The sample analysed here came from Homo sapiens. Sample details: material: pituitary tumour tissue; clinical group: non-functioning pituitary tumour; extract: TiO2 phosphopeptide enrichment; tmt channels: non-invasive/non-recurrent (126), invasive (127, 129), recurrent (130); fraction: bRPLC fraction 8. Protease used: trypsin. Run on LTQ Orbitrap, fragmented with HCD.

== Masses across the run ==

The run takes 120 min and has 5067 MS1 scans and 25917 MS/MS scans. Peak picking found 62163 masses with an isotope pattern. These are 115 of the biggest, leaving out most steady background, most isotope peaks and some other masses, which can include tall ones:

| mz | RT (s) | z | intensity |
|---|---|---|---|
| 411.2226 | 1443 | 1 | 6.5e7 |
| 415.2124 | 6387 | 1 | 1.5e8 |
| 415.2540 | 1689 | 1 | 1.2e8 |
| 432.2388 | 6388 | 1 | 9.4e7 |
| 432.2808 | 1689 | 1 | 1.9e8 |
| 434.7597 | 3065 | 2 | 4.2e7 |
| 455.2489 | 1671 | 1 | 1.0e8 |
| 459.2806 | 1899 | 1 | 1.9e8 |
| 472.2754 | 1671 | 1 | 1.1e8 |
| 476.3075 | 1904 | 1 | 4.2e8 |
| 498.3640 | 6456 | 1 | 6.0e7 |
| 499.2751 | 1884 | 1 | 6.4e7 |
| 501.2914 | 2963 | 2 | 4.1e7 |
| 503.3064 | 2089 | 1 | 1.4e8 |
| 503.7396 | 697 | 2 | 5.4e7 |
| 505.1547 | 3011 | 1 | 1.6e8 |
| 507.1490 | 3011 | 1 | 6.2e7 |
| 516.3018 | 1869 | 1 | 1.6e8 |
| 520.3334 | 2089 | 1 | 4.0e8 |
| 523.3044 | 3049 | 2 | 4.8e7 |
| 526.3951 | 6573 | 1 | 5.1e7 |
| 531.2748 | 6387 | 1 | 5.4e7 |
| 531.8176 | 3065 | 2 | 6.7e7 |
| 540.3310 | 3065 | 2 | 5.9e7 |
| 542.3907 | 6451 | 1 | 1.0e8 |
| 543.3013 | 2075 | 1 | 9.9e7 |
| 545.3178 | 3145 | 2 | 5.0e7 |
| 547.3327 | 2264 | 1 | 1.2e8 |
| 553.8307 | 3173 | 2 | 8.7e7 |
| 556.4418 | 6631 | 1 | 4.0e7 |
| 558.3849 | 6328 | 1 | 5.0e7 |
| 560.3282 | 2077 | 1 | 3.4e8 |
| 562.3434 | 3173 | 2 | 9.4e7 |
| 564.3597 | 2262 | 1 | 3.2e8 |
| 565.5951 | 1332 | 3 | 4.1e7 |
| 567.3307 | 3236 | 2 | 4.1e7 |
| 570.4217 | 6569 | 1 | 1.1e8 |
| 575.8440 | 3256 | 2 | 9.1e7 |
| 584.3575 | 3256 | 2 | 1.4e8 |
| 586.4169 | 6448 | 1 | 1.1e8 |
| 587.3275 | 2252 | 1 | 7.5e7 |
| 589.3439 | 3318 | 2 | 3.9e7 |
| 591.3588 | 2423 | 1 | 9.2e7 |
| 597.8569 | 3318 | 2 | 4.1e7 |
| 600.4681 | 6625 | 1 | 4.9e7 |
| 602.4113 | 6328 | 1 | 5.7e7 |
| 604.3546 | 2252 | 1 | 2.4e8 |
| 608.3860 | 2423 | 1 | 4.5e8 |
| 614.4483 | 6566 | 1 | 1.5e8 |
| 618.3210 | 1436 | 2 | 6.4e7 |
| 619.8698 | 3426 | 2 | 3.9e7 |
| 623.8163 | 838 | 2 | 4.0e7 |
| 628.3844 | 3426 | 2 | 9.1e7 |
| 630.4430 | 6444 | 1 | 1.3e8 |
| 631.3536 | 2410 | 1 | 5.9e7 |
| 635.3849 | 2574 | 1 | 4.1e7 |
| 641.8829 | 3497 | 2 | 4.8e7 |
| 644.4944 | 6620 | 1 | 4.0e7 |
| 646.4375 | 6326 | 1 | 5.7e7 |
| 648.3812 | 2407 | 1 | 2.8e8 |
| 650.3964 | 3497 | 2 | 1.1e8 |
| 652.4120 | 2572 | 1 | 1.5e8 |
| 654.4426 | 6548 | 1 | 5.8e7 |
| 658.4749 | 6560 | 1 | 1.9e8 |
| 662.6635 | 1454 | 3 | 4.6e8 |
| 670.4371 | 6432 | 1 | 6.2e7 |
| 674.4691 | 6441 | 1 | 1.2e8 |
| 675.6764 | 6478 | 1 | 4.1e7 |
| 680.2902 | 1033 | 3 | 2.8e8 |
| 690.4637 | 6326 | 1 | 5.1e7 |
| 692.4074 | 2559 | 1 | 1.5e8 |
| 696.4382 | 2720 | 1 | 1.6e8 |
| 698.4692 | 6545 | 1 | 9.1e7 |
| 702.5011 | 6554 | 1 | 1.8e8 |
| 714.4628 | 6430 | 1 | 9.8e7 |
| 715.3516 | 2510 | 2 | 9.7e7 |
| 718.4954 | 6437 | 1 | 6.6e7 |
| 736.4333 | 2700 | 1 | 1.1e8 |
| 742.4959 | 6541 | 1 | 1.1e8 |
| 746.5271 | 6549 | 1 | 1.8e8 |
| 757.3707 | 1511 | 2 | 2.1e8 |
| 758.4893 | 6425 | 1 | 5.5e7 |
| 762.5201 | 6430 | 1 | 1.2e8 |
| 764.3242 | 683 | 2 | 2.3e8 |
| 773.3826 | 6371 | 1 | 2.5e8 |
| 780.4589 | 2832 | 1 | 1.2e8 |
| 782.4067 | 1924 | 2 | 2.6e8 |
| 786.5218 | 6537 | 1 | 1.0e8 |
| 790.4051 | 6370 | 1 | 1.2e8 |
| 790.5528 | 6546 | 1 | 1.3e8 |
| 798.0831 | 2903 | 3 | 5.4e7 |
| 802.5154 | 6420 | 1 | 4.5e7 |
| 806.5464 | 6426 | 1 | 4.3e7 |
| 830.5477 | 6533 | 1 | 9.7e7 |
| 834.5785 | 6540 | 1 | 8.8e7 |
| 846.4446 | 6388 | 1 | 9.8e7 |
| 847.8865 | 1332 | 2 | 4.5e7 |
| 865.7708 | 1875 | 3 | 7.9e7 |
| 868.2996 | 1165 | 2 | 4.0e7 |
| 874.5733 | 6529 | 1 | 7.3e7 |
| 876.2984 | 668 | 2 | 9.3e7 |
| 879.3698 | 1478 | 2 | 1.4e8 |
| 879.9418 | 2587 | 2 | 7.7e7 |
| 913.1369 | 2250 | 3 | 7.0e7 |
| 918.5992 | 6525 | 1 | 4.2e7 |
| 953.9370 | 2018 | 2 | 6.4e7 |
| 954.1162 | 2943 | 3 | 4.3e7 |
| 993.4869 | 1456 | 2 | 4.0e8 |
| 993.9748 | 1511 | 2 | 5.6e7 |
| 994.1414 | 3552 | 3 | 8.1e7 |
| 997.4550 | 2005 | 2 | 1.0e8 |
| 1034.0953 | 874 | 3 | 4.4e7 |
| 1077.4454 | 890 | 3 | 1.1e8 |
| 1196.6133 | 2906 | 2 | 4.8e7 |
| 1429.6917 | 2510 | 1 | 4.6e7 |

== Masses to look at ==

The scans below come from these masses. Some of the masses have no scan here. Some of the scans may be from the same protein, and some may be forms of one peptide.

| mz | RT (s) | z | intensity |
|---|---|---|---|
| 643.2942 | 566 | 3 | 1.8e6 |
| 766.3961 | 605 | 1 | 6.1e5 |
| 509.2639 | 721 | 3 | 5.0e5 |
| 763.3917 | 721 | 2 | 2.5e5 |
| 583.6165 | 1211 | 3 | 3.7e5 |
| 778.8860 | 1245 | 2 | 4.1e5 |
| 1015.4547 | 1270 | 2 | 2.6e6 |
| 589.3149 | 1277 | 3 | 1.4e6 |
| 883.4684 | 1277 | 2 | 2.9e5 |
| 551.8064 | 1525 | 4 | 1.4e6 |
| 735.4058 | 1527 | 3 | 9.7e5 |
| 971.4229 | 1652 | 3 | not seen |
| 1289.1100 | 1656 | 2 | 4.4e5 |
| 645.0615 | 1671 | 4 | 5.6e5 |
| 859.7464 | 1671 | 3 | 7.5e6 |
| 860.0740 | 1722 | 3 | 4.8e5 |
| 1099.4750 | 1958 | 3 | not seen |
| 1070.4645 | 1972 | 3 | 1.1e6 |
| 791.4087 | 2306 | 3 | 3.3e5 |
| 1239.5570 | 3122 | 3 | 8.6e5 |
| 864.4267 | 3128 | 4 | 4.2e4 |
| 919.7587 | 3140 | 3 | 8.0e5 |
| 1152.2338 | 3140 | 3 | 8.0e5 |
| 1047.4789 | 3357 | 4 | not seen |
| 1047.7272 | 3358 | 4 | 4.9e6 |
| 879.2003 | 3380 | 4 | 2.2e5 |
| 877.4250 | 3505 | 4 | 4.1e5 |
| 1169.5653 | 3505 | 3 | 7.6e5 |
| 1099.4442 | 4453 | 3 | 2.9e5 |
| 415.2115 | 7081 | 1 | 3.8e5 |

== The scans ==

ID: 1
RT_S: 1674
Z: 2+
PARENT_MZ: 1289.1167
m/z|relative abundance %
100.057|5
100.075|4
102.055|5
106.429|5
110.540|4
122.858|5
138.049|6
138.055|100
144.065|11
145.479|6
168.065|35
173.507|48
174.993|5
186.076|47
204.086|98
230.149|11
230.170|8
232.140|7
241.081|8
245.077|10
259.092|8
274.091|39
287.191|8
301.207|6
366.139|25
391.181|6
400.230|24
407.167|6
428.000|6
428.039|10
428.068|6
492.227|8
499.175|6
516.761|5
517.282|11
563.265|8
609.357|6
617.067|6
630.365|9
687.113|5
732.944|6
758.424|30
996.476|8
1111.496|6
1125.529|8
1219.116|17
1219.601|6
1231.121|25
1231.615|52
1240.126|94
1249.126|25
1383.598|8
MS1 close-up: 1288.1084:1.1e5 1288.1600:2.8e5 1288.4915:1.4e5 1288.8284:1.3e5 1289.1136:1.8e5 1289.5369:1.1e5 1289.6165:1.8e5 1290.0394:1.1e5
Plausible peptides:
1) [TMT6plex]-ASEIQPLQGTNENRENS[Phospho]PAGR (prob. 85%)
2) [TMT6plex]-ASEIQPLQGT[Phospho]NENRENSPAGR (prob. 5%)
Protein: Major facilitator superfamily domain-containing protein 6 (MFSD6, Q6ZSS7)
What each peak is (best match):
mz,ion
1240.126,parent-H3PO4++
758.424,b_5+
400.230,y_4+
517.282,b_3+
630.365,b_4+
230.170,tag ion
232.140,y_2+
301.207,b_1+
102.055,immonium E

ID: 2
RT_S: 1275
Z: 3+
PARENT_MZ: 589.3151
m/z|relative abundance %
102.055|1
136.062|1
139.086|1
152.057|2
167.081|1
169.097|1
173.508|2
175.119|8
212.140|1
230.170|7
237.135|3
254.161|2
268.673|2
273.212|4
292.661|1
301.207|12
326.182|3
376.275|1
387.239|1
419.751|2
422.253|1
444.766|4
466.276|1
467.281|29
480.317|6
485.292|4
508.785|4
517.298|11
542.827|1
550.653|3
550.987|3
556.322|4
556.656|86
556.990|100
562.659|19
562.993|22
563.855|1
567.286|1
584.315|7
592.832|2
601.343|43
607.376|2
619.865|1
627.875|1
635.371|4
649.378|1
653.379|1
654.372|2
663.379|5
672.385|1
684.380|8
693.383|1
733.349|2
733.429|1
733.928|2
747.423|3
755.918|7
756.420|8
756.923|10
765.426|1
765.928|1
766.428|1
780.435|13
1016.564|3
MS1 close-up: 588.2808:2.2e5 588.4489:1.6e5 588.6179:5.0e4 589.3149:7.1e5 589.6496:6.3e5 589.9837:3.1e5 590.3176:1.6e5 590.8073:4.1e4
Plausible peptides:
1) [TMT6plex]-APS[Phospho]PAPRPVPGSPAR (prob. 99%)
Protein: Rootletin (CROCC, Q5TZA2)
What each peak is:
mz,ion
556.990,parent-H3PO4+++ isotope
556.656,parent-H3PO4+++
601.343,y_12++
467.281,b_3-H3PO4+
780.435,y_8+
301.207,b_1+
517.298,y_10++
175.119,y_1+
684.380,y_14-H3PO4++
584.315,y_6+
230.170,tag ion
663.379,b_12-H3PO4++
635.371,b_5-H3PO4+
444.766,b_7-H3PO4++
273.212,a_1+
508.785,y_10-NH3++
747.423,b_14-H3PO4++
326.182,y_3-NH3+
1016.564,y_10-NH3+
254.161,int PR
733.349,b_5+
592.832,y_12-NH3++
619.865,b_11-H3PO4++
292.661,y_6++
169.097,int PA
542.827,b_9-H3PO4++
567.286,y_6-NH3+
422.253,int PAPR

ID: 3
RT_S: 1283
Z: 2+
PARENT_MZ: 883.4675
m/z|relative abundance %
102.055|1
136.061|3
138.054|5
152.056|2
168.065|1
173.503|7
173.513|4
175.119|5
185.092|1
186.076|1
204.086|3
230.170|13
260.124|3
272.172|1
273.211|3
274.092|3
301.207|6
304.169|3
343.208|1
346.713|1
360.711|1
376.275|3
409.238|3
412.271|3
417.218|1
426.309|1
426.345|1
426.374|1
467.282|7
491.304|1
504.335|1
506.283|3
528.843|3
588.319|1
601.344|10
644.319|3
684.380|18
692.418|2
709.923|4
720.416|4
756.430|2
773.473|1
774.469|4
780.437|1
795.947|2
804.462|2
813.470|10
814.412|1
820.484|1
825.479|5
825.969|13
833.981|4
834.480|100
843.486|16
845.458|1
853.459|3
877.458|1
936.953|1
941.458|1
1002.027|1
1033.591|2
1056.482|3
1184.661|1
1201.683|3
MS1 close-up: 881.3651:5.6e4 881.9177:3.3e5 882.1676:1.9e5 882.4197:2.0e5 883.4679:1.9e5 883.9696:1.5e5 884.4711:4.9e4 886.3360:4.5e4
Same neutral mass as scan 2, in a different charge state and at about the same time. Shared peaks include scan 2's b_1+, y_1+, y_8+ and y_12++.
Plausible peptides:
1) [TMT6plex]-APS[Phospho]PAPRPVPGSPAR (prob. 90%)
Protein: Rootletin (CROCC, Q5TZA2)
What each peak is:
mz,ion
834.480,parent-H3PO4++
684.380,y_14-H3PO4++
230.170,tag ion
601.344,y_12++
467.282,b_3-H3PO4+
301.207,b_1+
175.119,y_1+
273.211,a_1+
1201.683,y_12+
1033.591,y_10+
780.437,y_8+
185.092,int SP
1184.661,y_12-NH3+
343.208,y_3+

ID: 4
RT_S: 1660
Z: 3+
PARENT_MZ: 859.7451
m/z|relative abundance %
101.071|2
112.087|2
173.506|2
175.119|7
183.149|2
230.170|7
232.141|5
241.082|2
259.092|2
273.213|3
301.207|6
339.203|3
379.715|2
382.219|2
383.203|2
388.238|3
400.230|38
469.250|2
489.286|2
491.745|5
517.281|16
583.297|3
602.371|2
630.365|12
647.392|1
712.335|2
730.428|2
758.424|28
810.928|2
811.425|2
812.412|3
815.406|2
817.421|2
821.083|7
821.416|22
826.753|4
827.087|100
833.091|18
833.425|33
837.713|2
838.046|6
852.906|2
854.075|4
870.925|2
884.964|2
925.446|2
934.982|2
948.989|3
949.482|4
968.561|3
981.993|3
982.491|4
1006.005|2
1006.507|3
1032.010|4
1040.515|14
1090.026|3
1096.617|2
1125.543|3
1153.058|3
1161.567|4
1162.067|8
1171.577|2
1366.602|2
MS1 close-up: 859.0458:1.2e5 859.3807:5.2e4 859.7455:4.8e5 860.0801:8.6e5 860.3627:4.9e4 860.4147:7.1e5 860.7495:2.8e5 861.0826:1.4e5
Same neutral mass as scan 1, at another charge and at about the same time. Recurring here: scan 1's b_1+, b_3+, b_4+, b_5+, y_2+ and y_4+.
Plausible peptides:
1) [TMT6plex]-ASEIQPLQGTNENRENS[Phospho]PAGR (prob. 99%)
Protein: Major facilitator superfamily domain-containing protein 6 (MFSD6, Q6ZSS7)
What each peak is:
mz,ion
827.087,parent-H3PO4+++
400.230,y_4+
758.424,b_5+
517.281,b_3+
1040.515,b_17-H3PO4++
630.365,b_4+
230.170,tag ion
175.119,y_1+
301.207,b_1+
232.141,y_2+
491.745,y_9-H3PO4++
854.075,parent-NH3+++
949.482,b_15++ isotope
982.491,y_18-H3PO4++ isotope
1006.507,b_16++ isotope
1090.026,y_20-H3PO4++
968.561,b_7+
273.213,a_1+
583.297,y_6-H3PO4+
948.989,b_15++
388.238,b_2+
339.203,int IQP
981.993,y_18-H3PO4++
469.250,y_5-H3PO4+
730.428,a_5+
101.071,immonium Q
602.371,a_4+
489.286,a_3+
383.203,y_4-NH3+
382.219,y_4-H2O+
1096.617,b_8+
1006.005,b_16++
925.446,y_17-H3PO4++
712.335,y_7-H3PO4+
112.087,immonium R-NH3

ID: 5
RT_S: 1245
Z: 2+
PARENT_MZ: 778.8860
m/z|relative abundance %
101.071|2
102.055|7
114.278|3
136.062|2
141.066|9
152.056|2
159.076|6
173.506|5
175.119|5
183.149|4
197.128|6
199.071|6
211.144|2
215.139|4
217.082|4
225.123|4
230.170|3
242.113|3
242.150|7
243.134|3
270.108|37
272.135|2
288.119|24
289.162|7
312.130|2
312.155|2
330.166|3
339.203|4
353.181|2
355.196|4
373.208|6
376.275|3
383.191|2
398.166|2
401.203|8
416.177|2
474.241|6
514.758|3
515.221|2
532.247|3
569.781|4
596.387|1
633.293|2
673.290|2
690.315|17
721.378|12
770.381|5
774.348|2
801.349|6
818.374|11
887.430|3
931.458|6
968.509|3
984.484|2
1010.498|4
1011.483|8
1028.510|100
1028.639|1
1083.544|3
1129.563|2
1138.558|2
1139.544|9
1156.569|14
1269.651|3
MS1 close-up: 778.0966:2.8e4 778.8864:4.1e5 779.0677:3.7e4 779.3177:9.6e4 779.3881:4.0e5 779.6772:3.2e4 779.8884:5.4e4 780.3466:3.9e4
Plausible peptides:
1) ASEIQPLQGTNENR (prob. 99%)
Protein: Major facilitator superfamily domain-containing protein 6 (MFSD6, Q6ZSS7)
What each peak is:
mz,ion
1028.510,y_9+
270.108,b_3-H2O+
288.119,b_3+
690.315,y_6+
1156.569,y_10+
818.374,y_7+
1139.544,y_10-NH3+
141.066,b_2-H2O+
1011.483,y_9-NH3+
401.203,b_4+
102.055,immonium E
242.150,int IQ
289.162,y_2+
159.076,b_2+
373.208,a_4+
931.458,y_8+
199.071,int SE-H2O
801.349,y_7-NH3+
175.119,y_1+
569.781,y_10-H2O++
183.149,int PL-CO
339.203,int IQP
215.139,int EI-CO
217.082,int SE
1010.498,y_9-H2O+
225.123,int EI-H2O
514.758,y_9++
1269.651,y_11+
330.166,int SEI
532.247,y_4+
243.134,int EI
101.071,immonium Q
673.290,y_6-NH3+
633.293,y_5+
1138.558,y_10-H2O+
272.135,y_2-NH3+
383.191,b_4-H2O+
515.221,y_4-NH3+
211.144,int PL
312.155,int SEI-H2O

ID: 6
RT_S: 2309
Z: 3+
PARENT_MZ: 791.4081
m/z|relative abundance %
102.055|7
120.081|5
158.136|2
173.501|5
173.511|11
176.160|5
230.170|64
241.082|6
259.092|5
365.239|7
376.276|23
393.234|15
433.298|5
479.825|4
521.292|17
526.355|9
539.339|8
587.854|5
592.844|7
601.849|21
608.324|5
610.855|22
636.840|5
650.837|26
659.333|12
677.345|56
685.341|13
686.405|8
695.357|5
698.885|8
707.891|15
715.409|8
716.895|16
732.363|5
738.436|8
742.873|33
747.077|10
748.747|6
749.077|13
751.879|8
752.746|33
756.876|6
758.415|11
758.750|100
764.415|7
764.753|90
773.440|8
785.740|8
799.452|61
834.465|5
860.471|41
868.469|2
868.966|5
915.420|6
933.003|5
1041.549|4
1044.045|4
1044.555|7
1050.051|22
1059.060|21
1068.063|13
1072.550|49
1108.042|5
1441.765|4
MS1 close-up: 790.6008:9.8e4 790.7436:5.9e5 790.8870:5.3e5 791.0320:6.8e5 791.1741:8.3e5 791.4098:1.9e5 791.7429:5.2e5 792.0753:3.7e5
Plausible peptides:
1) [TMT6plex]-YQSS[Phospho]PAK[TMT6plex]PDSSFYK[TMT6plex] (prob. 98%)
Protein: Band 3 anion transport protein (SLC4A1, P02730)
What each peak is:
mz,ion
758.750,parent-H3PO4+++
230.170,tag ion
799.452,y_10++
677.345,b_4-H3PO4+
1072.550,y_7+
860.471,y_5+
650.837,b_7++
376.276,y_1+
601.849,b_7-H3PO4++
521.292,b_2+
393.234,b_1+
707.891,b_9-H3PO4++
526.355,int PAK[TMT6plex]
539.339,y_2+
715.409,y_8++
785.740,parent-NH3+++
686.405,y_3+
738.436,int PAK[TMT6plex]PD
773.440,y_4+
365.239,a_1+
756.876,b_9++
608.324,b_3+
120.081,immonium F

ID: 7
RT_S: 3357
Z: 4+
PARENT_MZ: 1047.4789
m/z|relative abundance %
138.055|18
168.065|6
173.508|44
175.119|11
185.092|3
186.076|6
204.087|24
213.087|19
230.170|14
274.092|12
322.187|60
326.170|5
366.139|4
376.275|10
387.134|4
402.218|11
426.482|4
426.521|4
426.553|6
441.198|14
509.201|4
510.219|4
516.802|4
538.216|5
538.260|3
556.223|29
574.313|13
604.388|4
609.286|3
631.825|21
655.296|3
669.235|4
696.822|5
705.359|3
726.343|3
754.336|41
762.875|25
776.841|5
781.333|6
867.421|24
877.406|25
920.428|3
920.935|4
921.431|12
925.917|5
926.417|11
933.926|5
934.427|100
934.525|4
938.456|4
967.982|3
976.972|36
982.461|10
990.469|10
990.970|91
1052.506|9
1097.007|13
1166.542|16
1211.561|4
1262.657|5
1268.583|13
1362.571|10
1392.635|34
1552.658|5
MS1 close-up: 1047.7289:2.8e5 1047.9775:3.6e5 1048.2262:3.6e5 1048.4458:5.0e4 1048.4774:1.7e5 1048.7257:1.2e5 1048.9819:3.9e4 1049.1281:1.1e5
Plausible peptides:
1) [TMT6plex]-GDIC[Carbamidomethyl]K[TMT6plex]DDFDNDNIPDIDDVC[Carbamidomethyl]PENNAISETDFR (prob. 99%)
Protein: Thrombospondin-2 (THBS2, P35442)
What each peak is:
mz,ion
934.427,b_12++
990.970,b_13++
322.187,y_2+
754.336,y_6+
1392.635,y_12+
556.223,int PDIDD
877.406,b_11++
762.875,b_9++
867.421,y_7+
631.825,b_7++
213.087,int PD
1166.542,y_10+
230.170,tag ion
441.198,int PDID
1097.007,b_15++
574.313,b_6++
1268.583,b_18++
921.431,y_8-NH3+
926.417,b_12-NH3++ isotope
402.218,b_2+
175.119,y_1+
982.461,b_13-NH3++
1052.506,y_9+
925.917,b_12-NH3++
696.822,y_12++
326.170,int IPD
776.841,y_13++
1552.658,y_13+
516.802,b_5++
938.456,y_8+
387.134,int C[Carbamidomethyl]PE
655.296,int PDIDDV
538.260,y_4+
705.359,b_8++
185.092,int PD-CO

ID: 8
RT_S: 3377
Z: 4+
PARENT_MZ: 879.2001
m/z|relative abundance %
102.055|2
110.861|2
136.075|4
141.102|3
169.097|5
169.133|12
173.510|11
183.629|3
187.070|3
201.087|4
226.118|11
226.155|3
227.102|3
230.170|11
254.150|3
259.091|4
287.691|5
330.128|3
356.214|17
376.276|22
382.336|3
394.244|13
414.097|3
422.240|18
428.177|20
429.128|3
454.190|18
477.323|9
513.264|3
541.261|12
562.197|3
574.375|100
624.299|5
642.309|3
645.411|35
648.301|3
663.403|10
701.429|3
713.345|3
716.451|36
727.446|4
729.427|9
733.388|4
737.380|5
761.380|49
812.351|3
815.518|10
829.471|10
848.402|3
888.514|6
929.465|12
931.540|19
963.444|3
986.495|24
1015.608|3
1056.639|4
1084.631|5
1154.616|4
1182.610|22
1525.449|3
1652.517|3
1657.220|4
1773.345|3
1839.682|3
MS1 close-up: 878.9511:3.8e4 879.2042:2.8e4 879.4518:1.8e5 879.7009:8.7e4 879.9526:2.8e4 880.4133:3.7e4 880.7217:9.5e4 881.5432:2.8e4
Plausible peptides:
1) [TMT6plex]-GS[Phospho]PPLPAGPVPSQDITLSSEEEAEVAAPTK[TMT6plex] via the M+1 peak (prob. 90%)
Protein: Rab-like protein 6 (RABL6, Q3YEC7)
What each peak is:
mz,ion
574.375,y_3+
761.380,b_5+
716.451,y_5+
645.411,y_4+
986.495,b_8+
1182.610,b_10+
376.276,y_1+
428.177,int PSQD
422.240,int PAGPV
454.190,b_2+
356.214,b_2-H3PO4+
541.261,int PSQDI
929.465,b_7+
226.118,int PAG
230.170,tag ion
663.403,b_5-H3PO4+
815.518,y_6+
477.323,y_2+
888.514,b_8-H3PO4+
1084.631,b_10-H3PO4+
287.691,y_3++
624.299,int PVPSQD
169.097,int PA
733.388,a_5+
1154.616,a_10+
201.087,int EA
259.091,int EE
642.309,int PSQDIT
1015.608,y_8+
648.301,b_4+
254.150,int GPV
330.128,int EEA
141.102,int PA-CO
102.055,immonium E

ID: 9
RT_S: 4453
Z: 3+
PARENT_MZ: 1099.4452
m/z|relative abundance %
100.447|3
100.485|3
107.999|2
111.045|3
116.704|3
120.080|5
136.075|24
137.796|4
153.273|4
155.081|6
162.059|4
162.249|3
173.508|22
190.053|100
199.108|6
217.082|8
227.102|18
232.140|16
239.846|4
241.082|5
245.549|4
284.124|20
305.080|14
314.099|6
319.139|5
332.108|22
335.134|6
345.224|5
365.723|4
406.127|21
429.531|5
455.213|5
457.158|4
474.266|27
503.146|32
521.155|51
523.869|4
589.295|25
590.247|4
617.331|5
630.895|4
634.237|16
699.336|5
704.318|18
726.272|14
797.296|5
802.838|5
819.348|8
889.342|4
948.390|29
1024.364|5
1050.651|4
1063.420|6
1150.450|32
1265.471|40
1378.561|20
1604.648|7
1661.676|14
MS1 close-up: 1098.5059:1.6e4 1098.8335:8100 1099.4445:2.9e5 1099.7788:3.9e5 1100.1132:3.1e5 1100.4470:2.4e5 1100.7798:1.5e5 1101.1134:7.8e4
Plausible peptides:
1) [Acetyl]-M[Oxidation]DTDLYDEFGNYIGPELDSDEDDDELGR (prob. 99%)
Protein: 116 kDa U5 small nuclear ribonucleoprotein component (EFTUD2, Q15029)
What each peak is:
mz,ion
190.053,b_1+
521.155,b_4+
1265.471,y_11+
1150.450,y_10+
503.146,b_4-H2O+
948.390,y_8+
474.266,y_4+
589.295,y_5+
136.075,immonium Y
332.108,int DTD
406.127,b_3+
284.124,int GPE
1378.561,y_12+
227.102,int PE
704.318,y_6+
634.237,b_5+
232.140,y_2+
1661.676,y_15+
305.080,b_2+
217.082,int DT
819.348,y_7+
1604.648,y_14+
1063.420,y_9+
335.134,int GNY
155.081,int GP
314.099,int DTD-H2O
199.108,int PE-CO
345.224,y_3+
120.080,immonium F
455.213,int PELD
319.139,int FGN
797.296,b_6+
802.838,y_14++
241.082,b_2-CH4SO+
457.158,b_4-CH4SO+
162.059,a_1+

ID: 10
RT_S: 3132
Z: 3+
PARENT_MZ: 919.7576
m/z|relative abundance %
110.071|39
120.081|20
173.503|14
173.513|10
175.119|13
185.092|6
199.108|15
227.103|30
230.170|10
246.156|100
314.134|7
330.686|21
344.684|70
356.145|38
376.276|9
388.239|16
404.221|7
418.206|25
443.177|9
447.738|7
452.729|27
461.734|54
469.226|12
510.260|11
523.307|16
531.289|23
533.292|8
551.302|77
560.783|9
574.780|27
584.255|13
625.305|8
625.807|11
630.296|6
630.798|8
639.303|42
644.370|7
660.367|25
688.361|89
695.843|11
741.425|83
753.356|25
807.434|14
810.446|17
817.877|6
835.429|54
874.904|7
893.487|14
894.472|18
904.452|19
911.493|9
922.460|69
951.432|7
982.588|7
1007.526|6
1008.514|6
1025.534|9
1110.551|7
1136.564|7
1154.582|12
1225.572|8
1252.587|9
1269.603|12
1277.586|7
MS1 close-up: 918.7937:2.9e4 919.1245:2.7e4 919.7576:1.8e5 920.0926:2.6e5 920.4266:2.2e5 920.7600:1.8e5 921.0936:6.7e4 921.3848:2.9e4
Plausible peptides:
1) [TMT6plex]-ASYHFSPEELDENTS[Phospho]PLLGDAR (prob. 98%)
Protein: Transforming acidic coiled-coil-containing protein 1 (TACC1, O75410)
What each peak is:
mz,ion
246.156,y_2+
688.361,b_4+
741.425,y_7+
551.302,b_3+
344.684,b_4++
922.460,b_6+
835.429,b_5+
461.734,b_6++
639.303,b_9++
110.071,immonium H
356.145,int PEE
227.103,int PE
574.780,b_8++
452.729,b_6-H2O++
753.356,b_11++
660.367,a_4+
418.206,y_4+
531.289,y_5+
120.081,immonium F
904.452,b_6-H2O+
894.472,a_6+
810.446,y_8-H3PO4+
388.239,b_2+
523.307,a_3+
199.108,int PE-CO
807.434,a_5+
175.119,y_1+
584.255,int PEELD
1269.603,y_12-H3PO4+
469.226,int PEEL
1154.582,y_11-H3PO4+
695.843,b_10++
510.260,b_7++
230.170,tag ion
1025.534,y_10-H3PO4+
911.493,y_9-H3PO4+
443.177,int SPEE
630.798,b_9-H2O++ isotope
533.292,b_3-H2O+
874.904,b_13++
644.370,y_6+
314.134,int SPE
630.296,b_9-H2O++
817.877,b_12++
185.092,int SP

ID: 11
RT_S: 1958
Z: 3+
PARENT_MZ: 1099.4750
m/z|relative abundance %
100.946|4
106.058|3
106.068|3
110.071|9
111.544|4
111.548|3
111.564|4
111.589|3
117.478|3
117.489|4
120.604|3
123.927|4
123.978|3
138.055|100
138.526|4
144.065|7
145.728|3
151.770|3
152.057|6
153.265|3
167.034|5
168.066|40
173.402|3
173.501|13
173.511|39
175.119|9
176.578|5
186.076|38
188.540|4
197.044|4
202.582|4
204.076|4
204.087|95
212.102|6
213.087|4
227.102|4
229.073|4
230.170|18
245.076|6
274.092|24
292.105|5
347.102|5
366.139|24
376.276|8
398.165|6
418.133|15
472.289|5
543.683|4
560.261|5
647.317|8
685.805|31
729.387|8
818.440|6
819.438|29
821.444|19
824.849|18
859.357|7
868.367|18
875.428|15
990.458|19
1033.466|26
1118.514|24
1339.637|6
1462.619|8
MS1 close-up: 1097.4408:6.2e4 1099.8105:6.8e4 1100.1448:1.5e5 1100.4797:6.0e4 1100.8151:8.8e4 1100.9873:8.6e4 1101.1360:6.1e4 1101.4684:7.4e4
Plausible peptides:
1) [TMT6plex]-SQSDLDDQHDYDSVASDEDTDQEPLRS (prob. 90%)
Protein: ARF GTPase-activating protein GIT1 (GIT1, Q9Y2X7)
What each peak is:
mz,ion
685.805,b_10++
1118.514,b_8+
990.458,b_7+
824.849,b_12++
868.367,b_13++
230.170,tag ion
875.428,b_6+
110.071,immonium H
1462.619,y_13+
647.317,b_4+
729.387,y_6+
859.357,b_13-H2O++
472.289,y_4+

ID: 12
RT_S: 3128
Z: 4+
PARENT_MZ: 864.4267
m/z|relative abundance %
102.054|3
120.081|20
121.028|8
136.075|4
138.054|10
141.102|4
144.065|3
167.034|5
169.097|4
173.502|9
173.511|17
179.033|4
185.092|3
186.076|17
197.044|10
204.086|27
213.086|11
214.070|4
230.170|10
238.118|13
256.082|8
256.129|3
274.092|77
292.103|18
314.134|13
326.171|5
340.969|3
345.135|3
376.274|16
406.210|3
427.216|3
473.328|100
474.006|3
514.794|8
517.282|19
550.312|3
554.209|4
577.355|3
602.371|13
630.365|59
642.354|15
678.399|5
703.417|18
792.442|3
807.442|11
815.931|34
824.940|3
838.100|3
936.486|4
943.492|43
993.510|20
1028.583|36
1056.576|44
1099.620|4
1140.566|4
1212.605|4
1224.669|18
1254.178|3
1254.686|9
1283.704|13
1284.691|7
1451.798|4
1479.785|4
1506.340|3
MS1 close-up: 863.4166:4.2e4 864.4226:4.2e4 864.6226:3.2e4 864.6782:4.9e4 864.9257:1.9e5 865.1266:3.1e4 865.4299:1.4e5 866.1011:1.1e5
Plausible peptides:
1) [TMT6plex]-SEALPTDLPAPSAPDLTEPK[TMT6plex] with O-linked sugar of composition HexNAc1Hex1NeuAc2 (+947.323 Da); the site is not settled (prob. 90%)
Protein: Glucosidase 2 subunit beta (PRKCSH, P14314)
What each peak is:
mz,ion
473.328,y_2+
274.092,oxonium NeuAc-H2O
630.365,b_4+
1056.576,b_8+
943.492,b_7+
1028.583,y_7+
204.086,oxonium HexNAc
517.282,b_3+
1224.669,b_10+
292.103,oxonium NeuAc
703.417,y_4+
186.076,oxonium HexNAc-H2O
376.274,y_1+
642.354,y_10++
314.134,int PTD
1283.704,y_10+
602.371,y_3+
238.118,int APS-H2O
213.086,int PD
230.170,tag ion
138.054,oxonium HexNAc fragment
1254.686,Y0++ isotope
514.794,y_7++
326.171,int DLP
1451.798,y_12+
169.097,int PA
1099.620,y_8+
141.102,int PA-CO
1479.785,b_13+
256.129,int APS
427.216,int LPTD
144.065,oxonium HexNAc fragment
102.054,immonium E
1254.178,Y0++
185.092,int PS
550.312,y_8++

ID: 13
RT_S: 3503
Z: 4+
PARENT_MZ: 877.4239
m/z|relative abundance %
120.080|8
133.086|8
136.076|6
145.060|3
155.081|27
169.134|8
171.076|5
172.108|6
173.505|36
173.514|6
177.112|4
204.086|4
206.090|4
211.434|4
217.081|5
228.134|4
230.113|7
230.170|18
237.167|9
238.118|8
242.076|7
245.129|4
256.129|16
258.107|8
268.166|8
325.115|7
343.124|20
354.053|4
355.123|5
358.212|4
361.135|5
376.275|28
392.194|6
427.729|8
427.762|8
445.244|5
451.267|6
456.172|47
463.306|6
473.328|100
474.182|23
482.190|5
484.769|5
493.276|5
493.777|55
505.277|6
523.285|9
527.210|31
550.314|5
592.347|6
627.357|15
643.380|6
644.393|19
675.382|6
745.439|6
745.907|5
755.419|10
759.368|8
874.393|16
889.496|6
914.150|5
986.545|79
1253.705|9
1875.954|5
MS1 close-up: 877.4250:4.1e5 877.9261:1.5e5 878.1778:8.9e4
Plausible peptides:
1) [Acetyl]-AGSDTAPFLSQADDPDDGPVPGTPGLPGSTGNPK[TMT6plex] (prob. 90%)
Protein: Protein spinster homolog 1 (SPNS1, Q9H2V7)
What each peak is:
mz,ion
473.328,y_2+
986.545,y_8+
493.777,y_8++
456.172,b_5-H2O+
527.210,b_6-H2O+
376.275,y_1+
155.081,int GP
474.182,b_5+
644.393,y_4+
230.170,tag ion
256.129,int PGT
627.357,y_11++
1253.705,y_11+
523.285,int PGTPGL
237.167,y_2++
238.118,int PGT-H2O
258.107,b_3+
120.080,immonium F
268.166,int PGL
230.113,a_3+
889.496,y_7+
745.439,y_5+
217.081,int DT
745.907,y_14-H2O++
171.076,b_2+
550.314,y_9++
355.123,b_4-H2O+
482.190,int PDDGP
445.244,y_7++
484.769,y_8-H2O++
361.135,int GSDT
358.212,int PFL
245.129,int PF
145.060,int GS

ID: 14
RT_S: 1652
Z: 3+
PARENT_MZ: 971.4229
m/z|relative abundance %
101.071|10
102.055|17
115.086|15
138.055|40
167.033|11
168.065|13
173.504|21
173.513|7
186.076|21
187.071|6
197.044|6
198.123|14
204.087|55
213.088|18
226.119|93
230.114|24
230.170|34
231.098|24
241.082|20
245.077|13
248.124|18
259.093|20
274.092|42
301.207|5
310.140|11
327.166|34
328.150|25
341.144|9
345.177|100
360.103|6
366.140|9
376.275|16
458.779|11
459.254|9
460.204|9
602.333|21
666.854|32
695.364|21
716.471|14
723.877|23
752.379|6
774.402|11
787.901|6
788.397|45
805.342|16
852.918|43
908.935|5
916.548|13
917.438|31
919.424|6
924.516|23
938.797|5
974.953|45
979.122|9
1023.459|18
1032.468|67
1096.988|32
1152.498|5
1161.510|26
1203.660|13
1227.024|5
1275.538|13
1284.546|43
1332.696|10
Plausible peptides:
1) [TMT6plex]-K[TMT6plex]EAEGTEEGGEEEDDEEMDPQT (prob. 99%)
Protein: Neurosecretory protein VGF (VGF, O15240)
What each peak is:
mz,ion
345.177,y_3+
226.119,int PQ
1032.468,b_15++
974.953,b_14++
788.397,b_11++
1284.546,b_19++
852.918,b_12++
230.170,tag ion
327.166,y_3-H2O+
666.854,b_8++
1096.988,b_16++
917.438,b_13++
1161.510,b_17++
328.150,y_3-NH3+
230.114,y_2-H2O+
231.098,y_2-NH3+
723.877,b_10++
695.364,b_9++
602.333,b_7++
241.082,int EE-H2O
259.093,int EE
213.088,int DP
248.124,y_2+
1023.459,b_15-H2O++
102.055,y_1-H2O+
198.123,int PQ-CO
716.471,b_2+
916.548,b_4+
1203.660,b_7+
1275.538,b_19-H2O++
245.077,int ED
458.779,b_4++
101.071,immonium Q
1332.696,b_8+
341.144,int DPQ
460.204,y_4+
187.071,int EG
360.103,int EDD
1152.498,b_17-H2O++
908.935,b_13-NH3++
1227.024,b_18++

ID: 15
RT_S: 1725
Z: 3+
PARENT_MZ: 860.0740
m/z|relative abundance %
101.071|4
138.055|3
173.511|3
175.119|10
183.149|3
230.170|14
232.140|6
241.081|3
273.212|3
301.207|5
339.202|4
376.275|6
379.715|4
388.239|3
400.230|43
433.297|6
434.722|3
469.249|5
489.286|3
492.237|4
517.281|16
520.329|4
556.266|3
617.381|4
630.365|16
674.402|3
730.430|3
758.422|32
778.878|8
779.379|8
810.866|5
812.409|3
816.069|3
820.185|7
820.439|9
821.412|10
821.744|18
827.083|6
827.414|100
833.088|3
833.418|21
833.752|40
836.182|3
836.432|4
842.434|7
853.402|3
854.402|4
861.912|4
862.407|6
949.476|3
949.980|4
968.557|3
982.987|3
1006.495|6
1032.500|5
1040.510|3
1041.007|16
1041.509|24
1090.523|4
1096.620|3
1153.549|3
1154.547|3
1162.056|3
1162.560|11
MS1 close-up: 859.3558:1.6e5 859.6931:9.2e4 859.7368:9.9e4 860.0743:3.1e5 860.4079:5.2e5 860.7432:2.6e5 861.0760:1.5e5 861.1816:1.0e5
Against scan 1, the neutral mass is about 0.98 Da heavier. Shared peaks include scan 1's b_1+, b_3+, b_4+, b_5+, y_2+ and y_4+.
Plausible peptides:
1) [TMT6plex]-ASEIQPLQGTNEN[Deamidated]RENS[Phospho]PAGR (prob. 55%)
2) [TMT6plex]-ASEIQPLQGTN[Deamidated]ENRENS[Phospho]PAGR (prob. 30%)
3) [TMT6plex]-ASEIQPLQGTNENREN[Deamidated]S[Phospho]PAGR (prob. 5%)
Protein: Major facilitator superfamily domain-containing protein 6 (MFSD6, Q6ZSS7)
What each peak is (best match):
mz,ion
827.414,parent-H3PO4+++
400.230,y_4+
758.422,b_5+
1041.509,b_17-H3PO4++ isotope
517.281,b_3+
1041.007,b_17-H3PO4++
630.365,b_4+
230.170,tag ion
175.119,y_1+
862.407,y_16-H3PO4++ isotope
1006.495,b_16++
232.140,y_2+
469.249,y_5-H3PO4+
301.207,b_1+
1090.523,y_20-H3PO4++
861.912,y_16-H3PO4++
854.402,parent-NH3+++
492.237,y_9-H3PO4++
949.980,b_15++ isotope
339.202,int IQP
101.071,immonium Q
968.557,b_7+
434.722,y_8-H3PO4++
273.212,a_1+
489.286,a_3+
730.430,a_5+
949.476,b_15++
1096.620,b_8+
388.239,b_2+

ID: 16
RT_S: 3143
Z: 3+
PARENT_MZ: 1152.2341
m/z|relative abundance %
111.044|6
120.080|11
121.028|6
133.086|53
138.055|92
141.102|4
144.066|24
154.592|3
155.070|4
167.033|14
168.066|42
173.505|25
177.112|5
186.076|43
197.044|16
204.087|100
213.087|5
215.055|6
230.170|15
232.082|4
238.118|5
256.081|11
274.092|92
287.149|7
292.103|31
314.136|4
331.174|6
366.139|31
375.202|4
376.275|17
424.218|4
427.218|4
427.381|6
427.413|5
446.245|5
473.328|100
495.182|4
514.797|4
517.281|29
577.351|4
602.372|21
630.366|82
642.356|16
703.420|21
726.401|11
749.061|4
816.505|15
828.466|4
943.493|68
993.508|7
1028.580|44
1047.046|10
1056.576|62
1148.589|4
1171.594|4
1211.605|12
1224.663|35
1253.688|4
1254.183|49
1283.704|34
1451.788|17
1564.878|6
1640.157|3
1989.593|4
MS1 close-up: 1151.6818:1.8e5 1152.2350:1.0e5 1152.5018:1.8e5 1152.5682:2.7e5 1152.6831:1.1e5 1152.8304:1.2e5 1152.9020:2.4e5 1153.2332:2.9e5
Plausible peptides:
1) [TMT6plex]-SEALPTDLPAPSAPDLTEPK[TMT6plex] with O-linked sugar of composition HexNAc1Hex1NeuAc2 (+947.323 Da); the site is not settled (prob. 90%)
Protein: Glucosidase 2 subunit beta (PRKCSH, P14314)
What each peak is:
mz,ion
204.087,oxonium HexNAc
473.328,y_2+
274.092,oxonium NeuAc-H2O
138.055,oxonium HexNAc fragment
630.366,b_4+
943.493,b_7+
1056.576,b_8+
1254.183,Y0++
1028.580,y_7+
186.076,oxonium HexNAc-H2O
168.066,oxonium HexNAc-2H2O
1224.663,b_10+
1283.704,y_10+
292.103,oxonium NeuAc
366.139,oxonium HexHexNAc
517.281,b_3+
144.066,oxonium HexNAc fragment
703.420,y_4+
602.372,y_3+
376.275,y_1+
1451.788,y_12+
642.356,y_10++
230.170,tag ion
816.505,y_5+
726.401,y_12++
1564.878,y_13+
213.087,int PD
446.245,b_2+
514.797,y_7++
314.136,int PTD
828.466,b_6+
427.218,int LPTD
424.218,int PAPSA

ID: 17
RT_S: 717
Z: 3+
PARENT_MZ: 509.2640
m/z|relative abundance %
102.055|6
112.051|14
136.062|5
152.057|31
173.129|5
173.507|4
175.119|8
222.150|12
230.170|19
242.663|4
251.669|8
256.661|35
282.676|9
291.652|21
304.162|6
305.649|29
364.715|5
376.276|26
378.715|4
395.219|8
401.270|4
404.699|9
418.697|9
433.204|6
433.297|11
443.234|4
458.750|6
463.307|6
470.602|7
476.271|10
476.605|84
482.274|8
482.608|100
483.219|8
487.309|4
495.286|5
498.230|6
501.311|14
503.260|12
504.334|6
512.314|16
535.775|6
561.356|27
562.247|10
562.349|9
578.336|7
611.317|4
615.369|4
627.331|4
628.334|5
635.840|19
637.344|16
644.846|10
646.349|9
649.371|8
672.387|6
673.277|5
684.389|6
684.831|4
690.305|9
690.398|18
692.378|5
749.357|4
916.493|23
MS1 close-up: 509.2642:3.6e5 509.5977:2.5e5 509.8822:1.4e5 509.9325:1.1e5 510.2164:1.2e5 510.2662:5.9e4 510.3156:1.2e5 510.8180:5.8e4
Plausible peptides:
1) [TMT6plex]-GRS[Phospho]PEEGQK[TMT6plex] (prob. 99%)
Protein: Serine/arginine repetitive matrix protein 4 (SRRM4, A7MD48)
What each peak is:
mz,ion
476.605,parent-H3PO4+++
256.661,b_3-H3PO4++
305.649,b_3++
561.356,y_3+
376.276,y_1+
916.493,y_6+
230.170,tag ion
690.398,y_4+
512.314,b_3-H3PO4+
503.260,parent-H2O+++
222.150,b_2++
418.697,b_5++
483.219,b_6++
504.334,y_2+
102.055,immonium E
458.750,y_6++
672.387,y_4-H2O+
487.309,y_2-NH3+

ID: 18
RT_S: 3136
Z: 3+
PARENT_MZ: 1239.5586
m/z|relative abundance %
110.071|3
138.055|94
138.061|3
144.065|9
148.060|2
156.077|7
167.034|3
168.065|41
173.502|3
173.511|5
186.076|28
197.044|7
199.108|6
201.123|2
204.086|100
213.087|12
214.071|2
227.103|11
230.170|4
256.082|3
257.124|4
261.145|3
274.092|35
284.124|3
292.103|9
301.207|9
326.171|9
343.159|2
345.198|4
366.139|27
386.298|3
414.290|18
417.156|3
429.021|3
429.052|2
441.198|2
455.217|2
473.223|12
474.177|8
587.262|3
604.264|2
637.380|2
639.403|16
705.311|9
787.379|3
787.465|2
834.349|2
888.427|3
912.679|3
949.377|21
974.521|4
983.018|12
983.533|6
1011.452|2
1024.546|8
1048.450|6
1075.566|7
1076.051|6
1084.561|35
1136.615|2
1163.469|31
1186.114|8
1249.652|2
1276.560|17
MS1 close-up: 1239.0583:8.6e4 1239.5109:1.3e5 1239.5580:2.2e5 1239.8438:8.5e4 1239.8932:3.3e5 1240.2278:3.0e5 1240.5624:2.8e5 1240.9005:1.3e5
Plausible peptides:
1) [TMT6plex]-ALPQPQN[Glycan:HexNAc4Hex4NeuAc1]VTSLLGC[Carbamidomethyl]TH (prob. 90%)
Protein: Hemopexin (HPX, P02790)
What each peak is:
mz,ion
204.086,oxonium HexNAc
138.055,oxonium HexNAc fragment
168.065,oxonium HexNAc-2H2O
1084.561,Y1++
274.092,oxonium NeuAc-H2O
186.076,oxonium HexNAc-H2O
366.139,oxonium HexHexNAc
414.290,b_2+
639.403,b_4+
983.018,Y0++
292.103,oxonium NeuAc
301.207,b_1+
144.065,oxonium HexNAc fragment
1186.114,Y2++
474.177,y_4+
156.077,y_1+
230.170,tag ion
257.124,y_2+
417.156,y_3+
587.262,y_5+
787.379,y_7+
888.427,y_8+
386.298,a_2+
110.071,immonium H
201.123,int VT

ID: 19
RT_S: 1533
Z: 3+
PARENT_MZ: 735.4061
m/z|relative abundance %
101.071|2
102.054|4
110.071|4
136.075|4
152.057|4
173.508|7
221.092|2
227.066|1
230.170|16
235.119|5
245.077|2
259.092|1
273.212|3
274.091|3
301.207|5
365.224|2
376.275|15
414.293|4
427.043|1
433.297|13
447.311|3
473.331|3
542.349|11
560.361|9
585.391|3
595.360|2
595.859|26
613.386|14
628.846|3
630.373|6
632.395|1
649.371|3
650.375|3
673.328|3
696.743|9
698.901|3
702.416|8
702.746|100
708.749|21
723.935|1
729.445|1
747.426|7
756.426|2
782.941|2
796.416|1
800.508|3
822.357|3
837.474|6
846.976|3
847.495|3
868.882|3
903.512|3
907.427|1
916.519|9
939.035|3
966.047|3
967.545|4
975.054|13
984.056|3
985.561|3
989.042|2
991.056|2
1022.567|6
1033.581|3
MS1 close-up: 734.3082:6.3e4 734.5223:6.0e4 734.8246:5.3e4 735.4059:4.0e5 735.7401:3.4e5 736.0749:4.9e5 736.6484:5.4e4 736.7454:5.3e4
Plausible peptides:
1) [TMT6plex]-ALQAPHS[Phospho]PSK[TMT6plex]TDGK[TMT6plex] (prob. 99%)
Protein: Pre-B-cell leukemia transcription factor-interacting protein 1 (PBXIP1, Q96AQ6)
What each peak is:
mz,ion
702.746,parent-H3PO4+++
595.859,y_7++
230.170,tag ion
376.275,y_1+
613.386,b_4+
433.297,y_2+
542.349,b_3+
916.519,b_7-H3PO4+
747.426,y_10-H3PO4++
837.474,b_12-H3PO4++
630.373,y_8-H3PO4++
235.119,int PH
301.207,b_1+
414.293,b_2+
110.071,immonium H
846.976,y_12-H3PO4++
698.901,y_9-H3PO4++
649.371,y_4+
273.212,a_1+
903.512,y_13-H3PO4++
847.495,b_6+
585.391,a_4+
782.941,y_11-H3PO4++
101.071,immonium Q
796.416,y_10++

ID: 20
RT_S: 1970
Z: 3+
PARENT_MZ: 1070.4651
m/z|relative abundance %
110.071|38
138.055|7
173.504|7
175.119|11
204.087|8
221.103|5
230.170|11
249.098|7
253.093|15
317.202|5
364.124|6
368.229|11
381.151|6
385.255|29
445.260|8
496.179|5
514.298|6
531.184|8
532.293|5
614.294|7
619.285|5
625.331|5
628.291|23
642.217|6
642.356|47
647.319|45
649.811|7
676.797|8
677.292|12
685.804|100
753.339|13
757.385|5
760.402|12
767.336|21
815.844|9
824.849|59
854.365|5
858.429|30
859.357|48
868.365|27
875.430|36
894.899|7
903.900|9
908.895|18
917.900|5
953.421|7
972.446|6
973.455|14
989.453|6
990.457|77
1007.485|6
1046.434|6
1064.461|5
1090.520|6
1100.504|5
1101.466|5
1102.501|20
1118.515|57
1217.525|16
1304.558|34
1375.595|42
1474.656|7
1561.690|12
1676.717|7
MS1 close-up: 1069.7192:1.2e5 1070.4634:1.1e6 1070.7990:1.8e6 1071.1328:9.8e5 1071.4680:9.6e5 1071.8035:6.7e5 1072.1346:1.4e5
Against scan 11, this peptide measures about 87.03 Da lighter. The peaks in common include that scan's b_4+, b_6+, b_7+, b_8+, b_10++, b_12++ and b_13++. Shifted by that mass: that scan's y_4+ to 385.255 (y_3+ here), y_6+ to 642.356 (y_5+ here), y_13+ to 1375.595 (y_12+ here).
Plausible peptides:
1) [TMT6plex]-SQSDLDDQHDYDSVASDEDTDQEPLR (prob. 99%)
Protein: ARF GTPase-activating protein GIT1 (GIT1, Q9Y2X7)
What each peak is:
mz,ion
685.804,b_10++
990.457,b_7+
824.849,b_12++
1118.515,b_8+
859.357,b_13-H2O++
642.356,y_5+
647.319,b_4+
1375.595,y_12+
110.071,immonium H
875.430,b_6+
1304.558,y_11+
858.429,y_7+
385.255,y_3+
868.365,b_13++
628.291,b_9++
767.336,b_11++
1102.501,y_9+
908.895,b_14-H2O++
1217.525,y_10+
253.093,int HD
973.455,y_8+
1561.690,y_14+
760.402,b_5+
677.292,b_10-NH3++
175.119,y_1+
230.170,tag ion
368.229,y_3-NH3+
815.844,b_12-H2O++
676.797,b_10-H2O++
445.260,b_2+
531.184,int HDYD
953.421,b_15++
1474.656,y_13+
1676.717,y_15+
1046.434,y_18++
1090.520,a_8+
381.151,int DQH
514.298,y_4+
972.446,b_7-H2O+
619.285,b_9-H2O++
496.179,int DDQH
532.293,b_3+
917.900,b_14++
757.385,y_6+
1064.461,parent-H2O+++
1100.504,b_8-H2O+
1101.466,y_19-H2O++
625.331,y_5-NH3+
317.202,b_1+

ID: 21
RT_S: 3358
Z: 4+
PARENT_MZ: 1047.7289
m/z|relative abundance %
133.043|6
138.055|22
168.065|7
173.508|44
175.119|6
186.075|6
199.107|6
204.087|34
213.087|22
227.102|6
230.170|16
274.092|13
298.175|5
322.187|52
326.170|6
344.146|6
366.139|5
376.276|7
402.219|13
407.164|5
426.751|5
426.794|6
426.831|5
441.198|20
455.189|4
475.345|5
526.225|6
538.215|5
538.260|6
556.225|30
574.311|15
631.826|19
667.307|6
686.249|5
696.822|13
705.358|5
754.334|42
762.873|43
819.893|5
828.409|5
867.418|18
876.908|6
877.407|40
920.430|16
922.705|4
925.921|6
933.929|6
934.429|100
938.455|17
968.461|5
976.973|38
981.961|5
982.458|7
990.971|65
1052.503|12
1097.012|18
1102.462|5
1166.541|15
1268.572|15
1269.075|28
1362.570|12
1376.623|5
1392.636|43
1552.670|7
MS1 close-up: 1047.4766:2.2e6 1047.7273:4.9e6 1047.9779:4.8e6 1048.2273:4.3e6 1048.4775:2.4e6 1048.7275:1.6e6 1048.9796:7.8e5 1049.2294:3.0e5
Plausible peptides:
1) [TMT6plex]-GDIC[Carbamidomethyl]K[TMT6plex]DDFDNDNIPDIDDVC[Carbamidomethyl]PENNAISETDFR via the M+1 peak (prob. 99%)
Protein: Thrombospondin-2 (THBS2, P35442)
What each peak is:
mz,ion
934.429,b_12++
990.971,b_13++
322.187,y_2+
1392.636,y_12+
762.873,b_9++
754.334,y_6+
877.407,b_11++
556.225,int PDIDD
1269.075,b_18++ isotope
213.087,int PD
441.198,int PDID
631.826,b_7++
867.418,y_7+
1097.012,b_15++
938.455,y_8+
230.170,tag ion
1166.541,y_10+
574.311,b_6++
1268.572,b_18++
696.822,y_12++
402.219,b_2+
1052.503,y_9+
982.458,b_13-NH3++
1552.670,y_13+
526.225,int PENNA
133.043,immonium C(cam)
667.307,y_5+
175.119,y_1+
227.102,int PE
538.260,y_4+
925.921,b_12-NH3++
199.107,int PE-CO
344.146,int DID
326.170,int IPD
705.358,b_8++
819.893,b_10++
981.961,b_13-H2O++
455.189,int PENN

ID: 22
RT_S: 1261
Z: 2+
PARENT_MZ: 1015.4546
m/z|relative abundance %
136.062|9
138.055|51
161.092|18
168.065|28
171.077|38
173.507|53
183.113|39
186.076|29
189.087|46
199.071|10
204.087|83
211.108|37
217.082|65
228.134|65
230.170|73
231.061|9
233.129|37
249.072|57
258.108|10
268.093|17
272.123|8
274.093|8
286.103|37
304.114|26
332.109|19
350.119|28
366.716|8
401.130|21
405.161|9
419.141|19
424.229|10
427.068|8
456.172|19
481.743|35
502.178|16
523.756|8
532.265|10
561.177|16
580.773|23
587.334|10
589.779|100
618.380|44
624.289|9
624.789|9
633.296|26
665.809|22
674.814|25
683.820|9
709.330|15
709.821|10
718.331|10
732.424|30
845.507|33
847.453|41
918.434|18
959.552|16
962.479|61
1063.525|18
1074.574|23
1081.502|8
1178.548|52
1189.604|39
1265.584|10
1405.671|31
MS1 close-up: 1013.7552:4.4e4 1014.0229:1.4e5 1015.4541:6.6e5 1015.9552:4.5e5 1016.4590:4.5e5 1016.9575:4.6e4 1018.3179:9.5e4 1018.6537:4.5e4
Plausible peptides: no confident match

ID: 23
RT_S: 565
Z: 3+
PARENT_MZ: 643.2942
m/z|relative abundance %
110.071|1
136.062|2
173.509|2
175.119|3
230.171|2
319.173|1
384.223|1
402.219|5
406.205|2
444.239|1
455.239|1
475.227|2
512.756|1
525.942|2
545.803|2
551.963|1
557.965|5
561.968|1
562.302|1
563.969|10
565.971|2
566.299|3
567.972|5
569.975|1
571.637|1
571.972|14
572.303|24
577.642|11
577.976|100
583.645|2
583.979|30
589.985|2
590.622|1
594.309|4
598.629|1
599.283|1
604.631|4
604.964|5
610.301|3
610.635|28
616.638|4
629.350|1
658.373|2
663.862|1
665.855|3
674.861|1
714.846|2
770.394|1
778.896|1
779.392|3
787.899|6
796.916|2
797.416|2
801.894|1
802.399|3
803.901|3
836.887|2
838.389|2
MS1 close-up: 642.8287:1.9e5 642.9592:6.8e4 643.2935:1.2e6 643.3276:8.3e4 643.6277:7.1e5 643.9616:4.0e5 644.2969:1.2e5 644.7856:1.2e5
Plausible peptides:
1) [TMT6plex]-GDSK[TMT6plex]GS[Phospho]RES[Phospho]SGSR (prob. 45%)
2) [TMT6plex]-GDS[Phospho]K[TMT6plex]GSRES[Phospho]SGSR (prob. 35%)
Protein: Bcl-2-associated transcription factor 1 (BCLAF1, Q9NYF8), if the peptide is right
What each peak is (best match):
mz,ion
610.635,parent-H3PO4+++
402.219,b_2+
175.119,y_1+
230.171,tag ion
714.846,y_11-H3PO4++
406.205,y_4+
475.227,y_5-H3PO4+
629.350,b_8-H3PO4++
319.173,y_3+

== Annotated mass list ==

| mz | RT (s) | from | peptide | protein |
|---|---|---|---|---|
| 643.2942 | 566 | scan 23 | [TMT6plex]-GDSK[TMT6plex]GS[Phospho]RES[Phospho]SGSR (only a guess) | BCLAF1, if the peptide is right |
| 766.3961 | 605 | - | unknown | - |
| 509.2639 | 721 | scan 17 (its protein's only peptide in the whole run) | [TMT6plex]-GRS[Phospho]PEEGQK[TMT6plex] | SRRM4 (rests on one peptide) |
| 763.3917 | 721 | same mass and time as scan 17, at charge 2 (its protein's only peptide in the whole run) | [TMT6plex]-GRS[Phospho]PEEGQK[TMT6plex] | SRRM4 (rests on one peptide) |
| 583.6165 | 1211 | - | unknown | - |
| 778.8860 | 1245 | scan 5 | ASEIQPLQGTNENR | MFSD6 |
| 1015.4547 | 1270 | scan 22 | unknown | - |
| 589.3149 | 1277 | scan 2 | [TMT6plex]-APS[Phospho]PAPRPVPGSPAR | CROCC |
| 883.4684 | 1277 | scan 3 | [TMT6plex]-APS[Phospho]PAPRPVPGSPAR | CROCC |
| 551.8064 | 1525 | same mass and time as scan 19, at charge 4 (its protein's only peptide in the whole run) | [TMT6plex]-ALQAPHS[Phospho]PSK[TMT6plex]TDGK[TMT6plex] | PBXIP1 (rests on one peptide) |
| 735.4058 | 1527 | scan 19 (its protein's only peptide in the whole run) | [TMT6plex]-ALQAPHS[Phospho]PSK[TMT6plex]TDGK[TMT6plex] | PBXIP1 (rests on one peptide) |
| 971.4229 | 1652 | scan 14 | [TMT6plex]-K[TMT6plex]EAEGTEEGGEEEDDEEMDPQT | VGF |
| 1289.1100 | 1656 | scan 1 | [TMT6plex]-ASEIQPLQGTNENRENS[Phospho]PAGR (site uncertain) | MFSD6 |
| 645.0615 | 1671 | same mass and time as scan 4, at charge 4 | [TMT6plex]-ASEIQPLQGTNENRENS[Phospho]PAGR | MFSD6 |
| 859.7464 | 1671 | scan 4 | [TMT6plex]-ASEIQPLQGTNENRENS[Phospho]PAGR | MFSD6 |
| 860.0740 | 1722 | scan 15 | [TMT6plex]-ASEIQPLQGTNEN[Deamidated]RENS[Phospho]PAGR (uncertain) | MFSD6 |
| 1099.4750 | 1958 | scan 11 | [TMT6plex]-SQSDLDDQHDYDSVASDEDTDQEPLRS | GIT1 |
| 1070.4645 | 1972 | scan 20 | [TMT6plex]-SQSDLDDQHDYDSVASDEDTDQEPLR | GIT1 |
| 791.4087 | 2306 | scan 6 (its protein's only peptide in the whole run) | [TMT6plex]-YQSS[Phospho]PAK[TMT6plex]PDSSFYK[TMT6plex] | SLC4A1 (rests on one peptide) |
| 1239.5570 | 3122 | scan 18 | [TMT6plex]-ALPQPQN[Glycan:HexNAc4Hex4NeuAc1]VTSLLGC[Carbamidomethyl]TH | HPX |
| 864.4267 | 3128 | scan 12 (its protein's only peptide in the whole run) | [TMT6plex]-SEALPTDLPAPSAPDLTEPK[TMT6plex] plus O-linked sugar of composition HexNAc1Hex1NeuAc2 (+947.323 Da), site not determined | PRKCSH (rests on one peptide) |
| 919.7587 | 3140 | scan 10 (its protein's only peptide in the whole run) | [TMT6plex]-ASYHFSPEELDENTS[Phospho]PLLGDAR | TACC1 (rests on one peptide) |
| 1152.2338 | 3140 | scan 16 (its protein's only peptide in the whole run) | [TMT6plex]-SEALPTDLPAPSAPDLTEPK[TMT6plex] with O-linked sugar of composition HexNAc1Hex1NeuAc2 (+947.323 Da); the site is not settled | PRKCSH (rests on one peptide) |
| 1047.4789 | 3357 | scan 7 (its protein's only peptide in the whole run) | [TMT6plex]-GDIC[Carbamidomethyl]K[TMT6plex]DDFDNDNIPDIDDVC[Carbamidomethyl]PENNAISETDFR | THBS2 (rests on one peptide) |
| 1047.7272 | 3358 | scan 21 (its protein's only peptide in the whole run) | [TMT6plex]-GDIC[Carbamidomethyl]K[TMT6plex]DDFDNDNIPDIDDVC[Carbamidomethyl]PENNAISETDFR via the M+1 peak | THBS2 (rests on one peptide) |
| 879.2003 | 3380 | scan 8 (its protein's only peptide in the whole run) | [TMT6plex]-GS[Phospho]PPLPAGPVPSQDITLSSEEEAEVAAPTK[TMT6plex] via the M+1 peak | RABL6 (rests on one peptide) |
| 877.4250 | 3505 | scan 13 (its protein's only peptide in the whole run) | [Acetyl]-AGSDTAPFLSQADDPDDGPVPGTPGLPGSTGNPK[TMT6plex] | SPNS1 (rests on one peptide) |
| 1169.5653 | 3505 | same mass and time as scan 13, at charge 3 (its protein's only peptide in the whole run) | [Acetyl]-AGSDTAPFLSQADDPDDGPVPGTPGLPGSTGNPK[TMT6plex] | SPNS1 (rests on one peptide) |
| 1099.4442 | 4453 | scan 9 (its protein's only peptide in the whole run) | [Acetyl]-M[Oxidation]DTDLYDEFGNYIGPELDSDEDDDELGR | EFTUD2 (rests on one peptide) |
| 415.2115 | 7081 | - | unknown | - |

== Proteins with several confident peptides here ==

- Scans 1, 4, 5 and 15: 2 peptides of Major facilitator superfamily domain-containing protein 6 (MFSD6, Q6ZSS7). These scans cover residues 717-737 of its 791 residues.
- Scans 11 and 20: 2 peptides of ARF GTPase-activating protein GIT1 (GIT1, Q9Y2X7). These scans cover residues 373-399 of its 761 residues.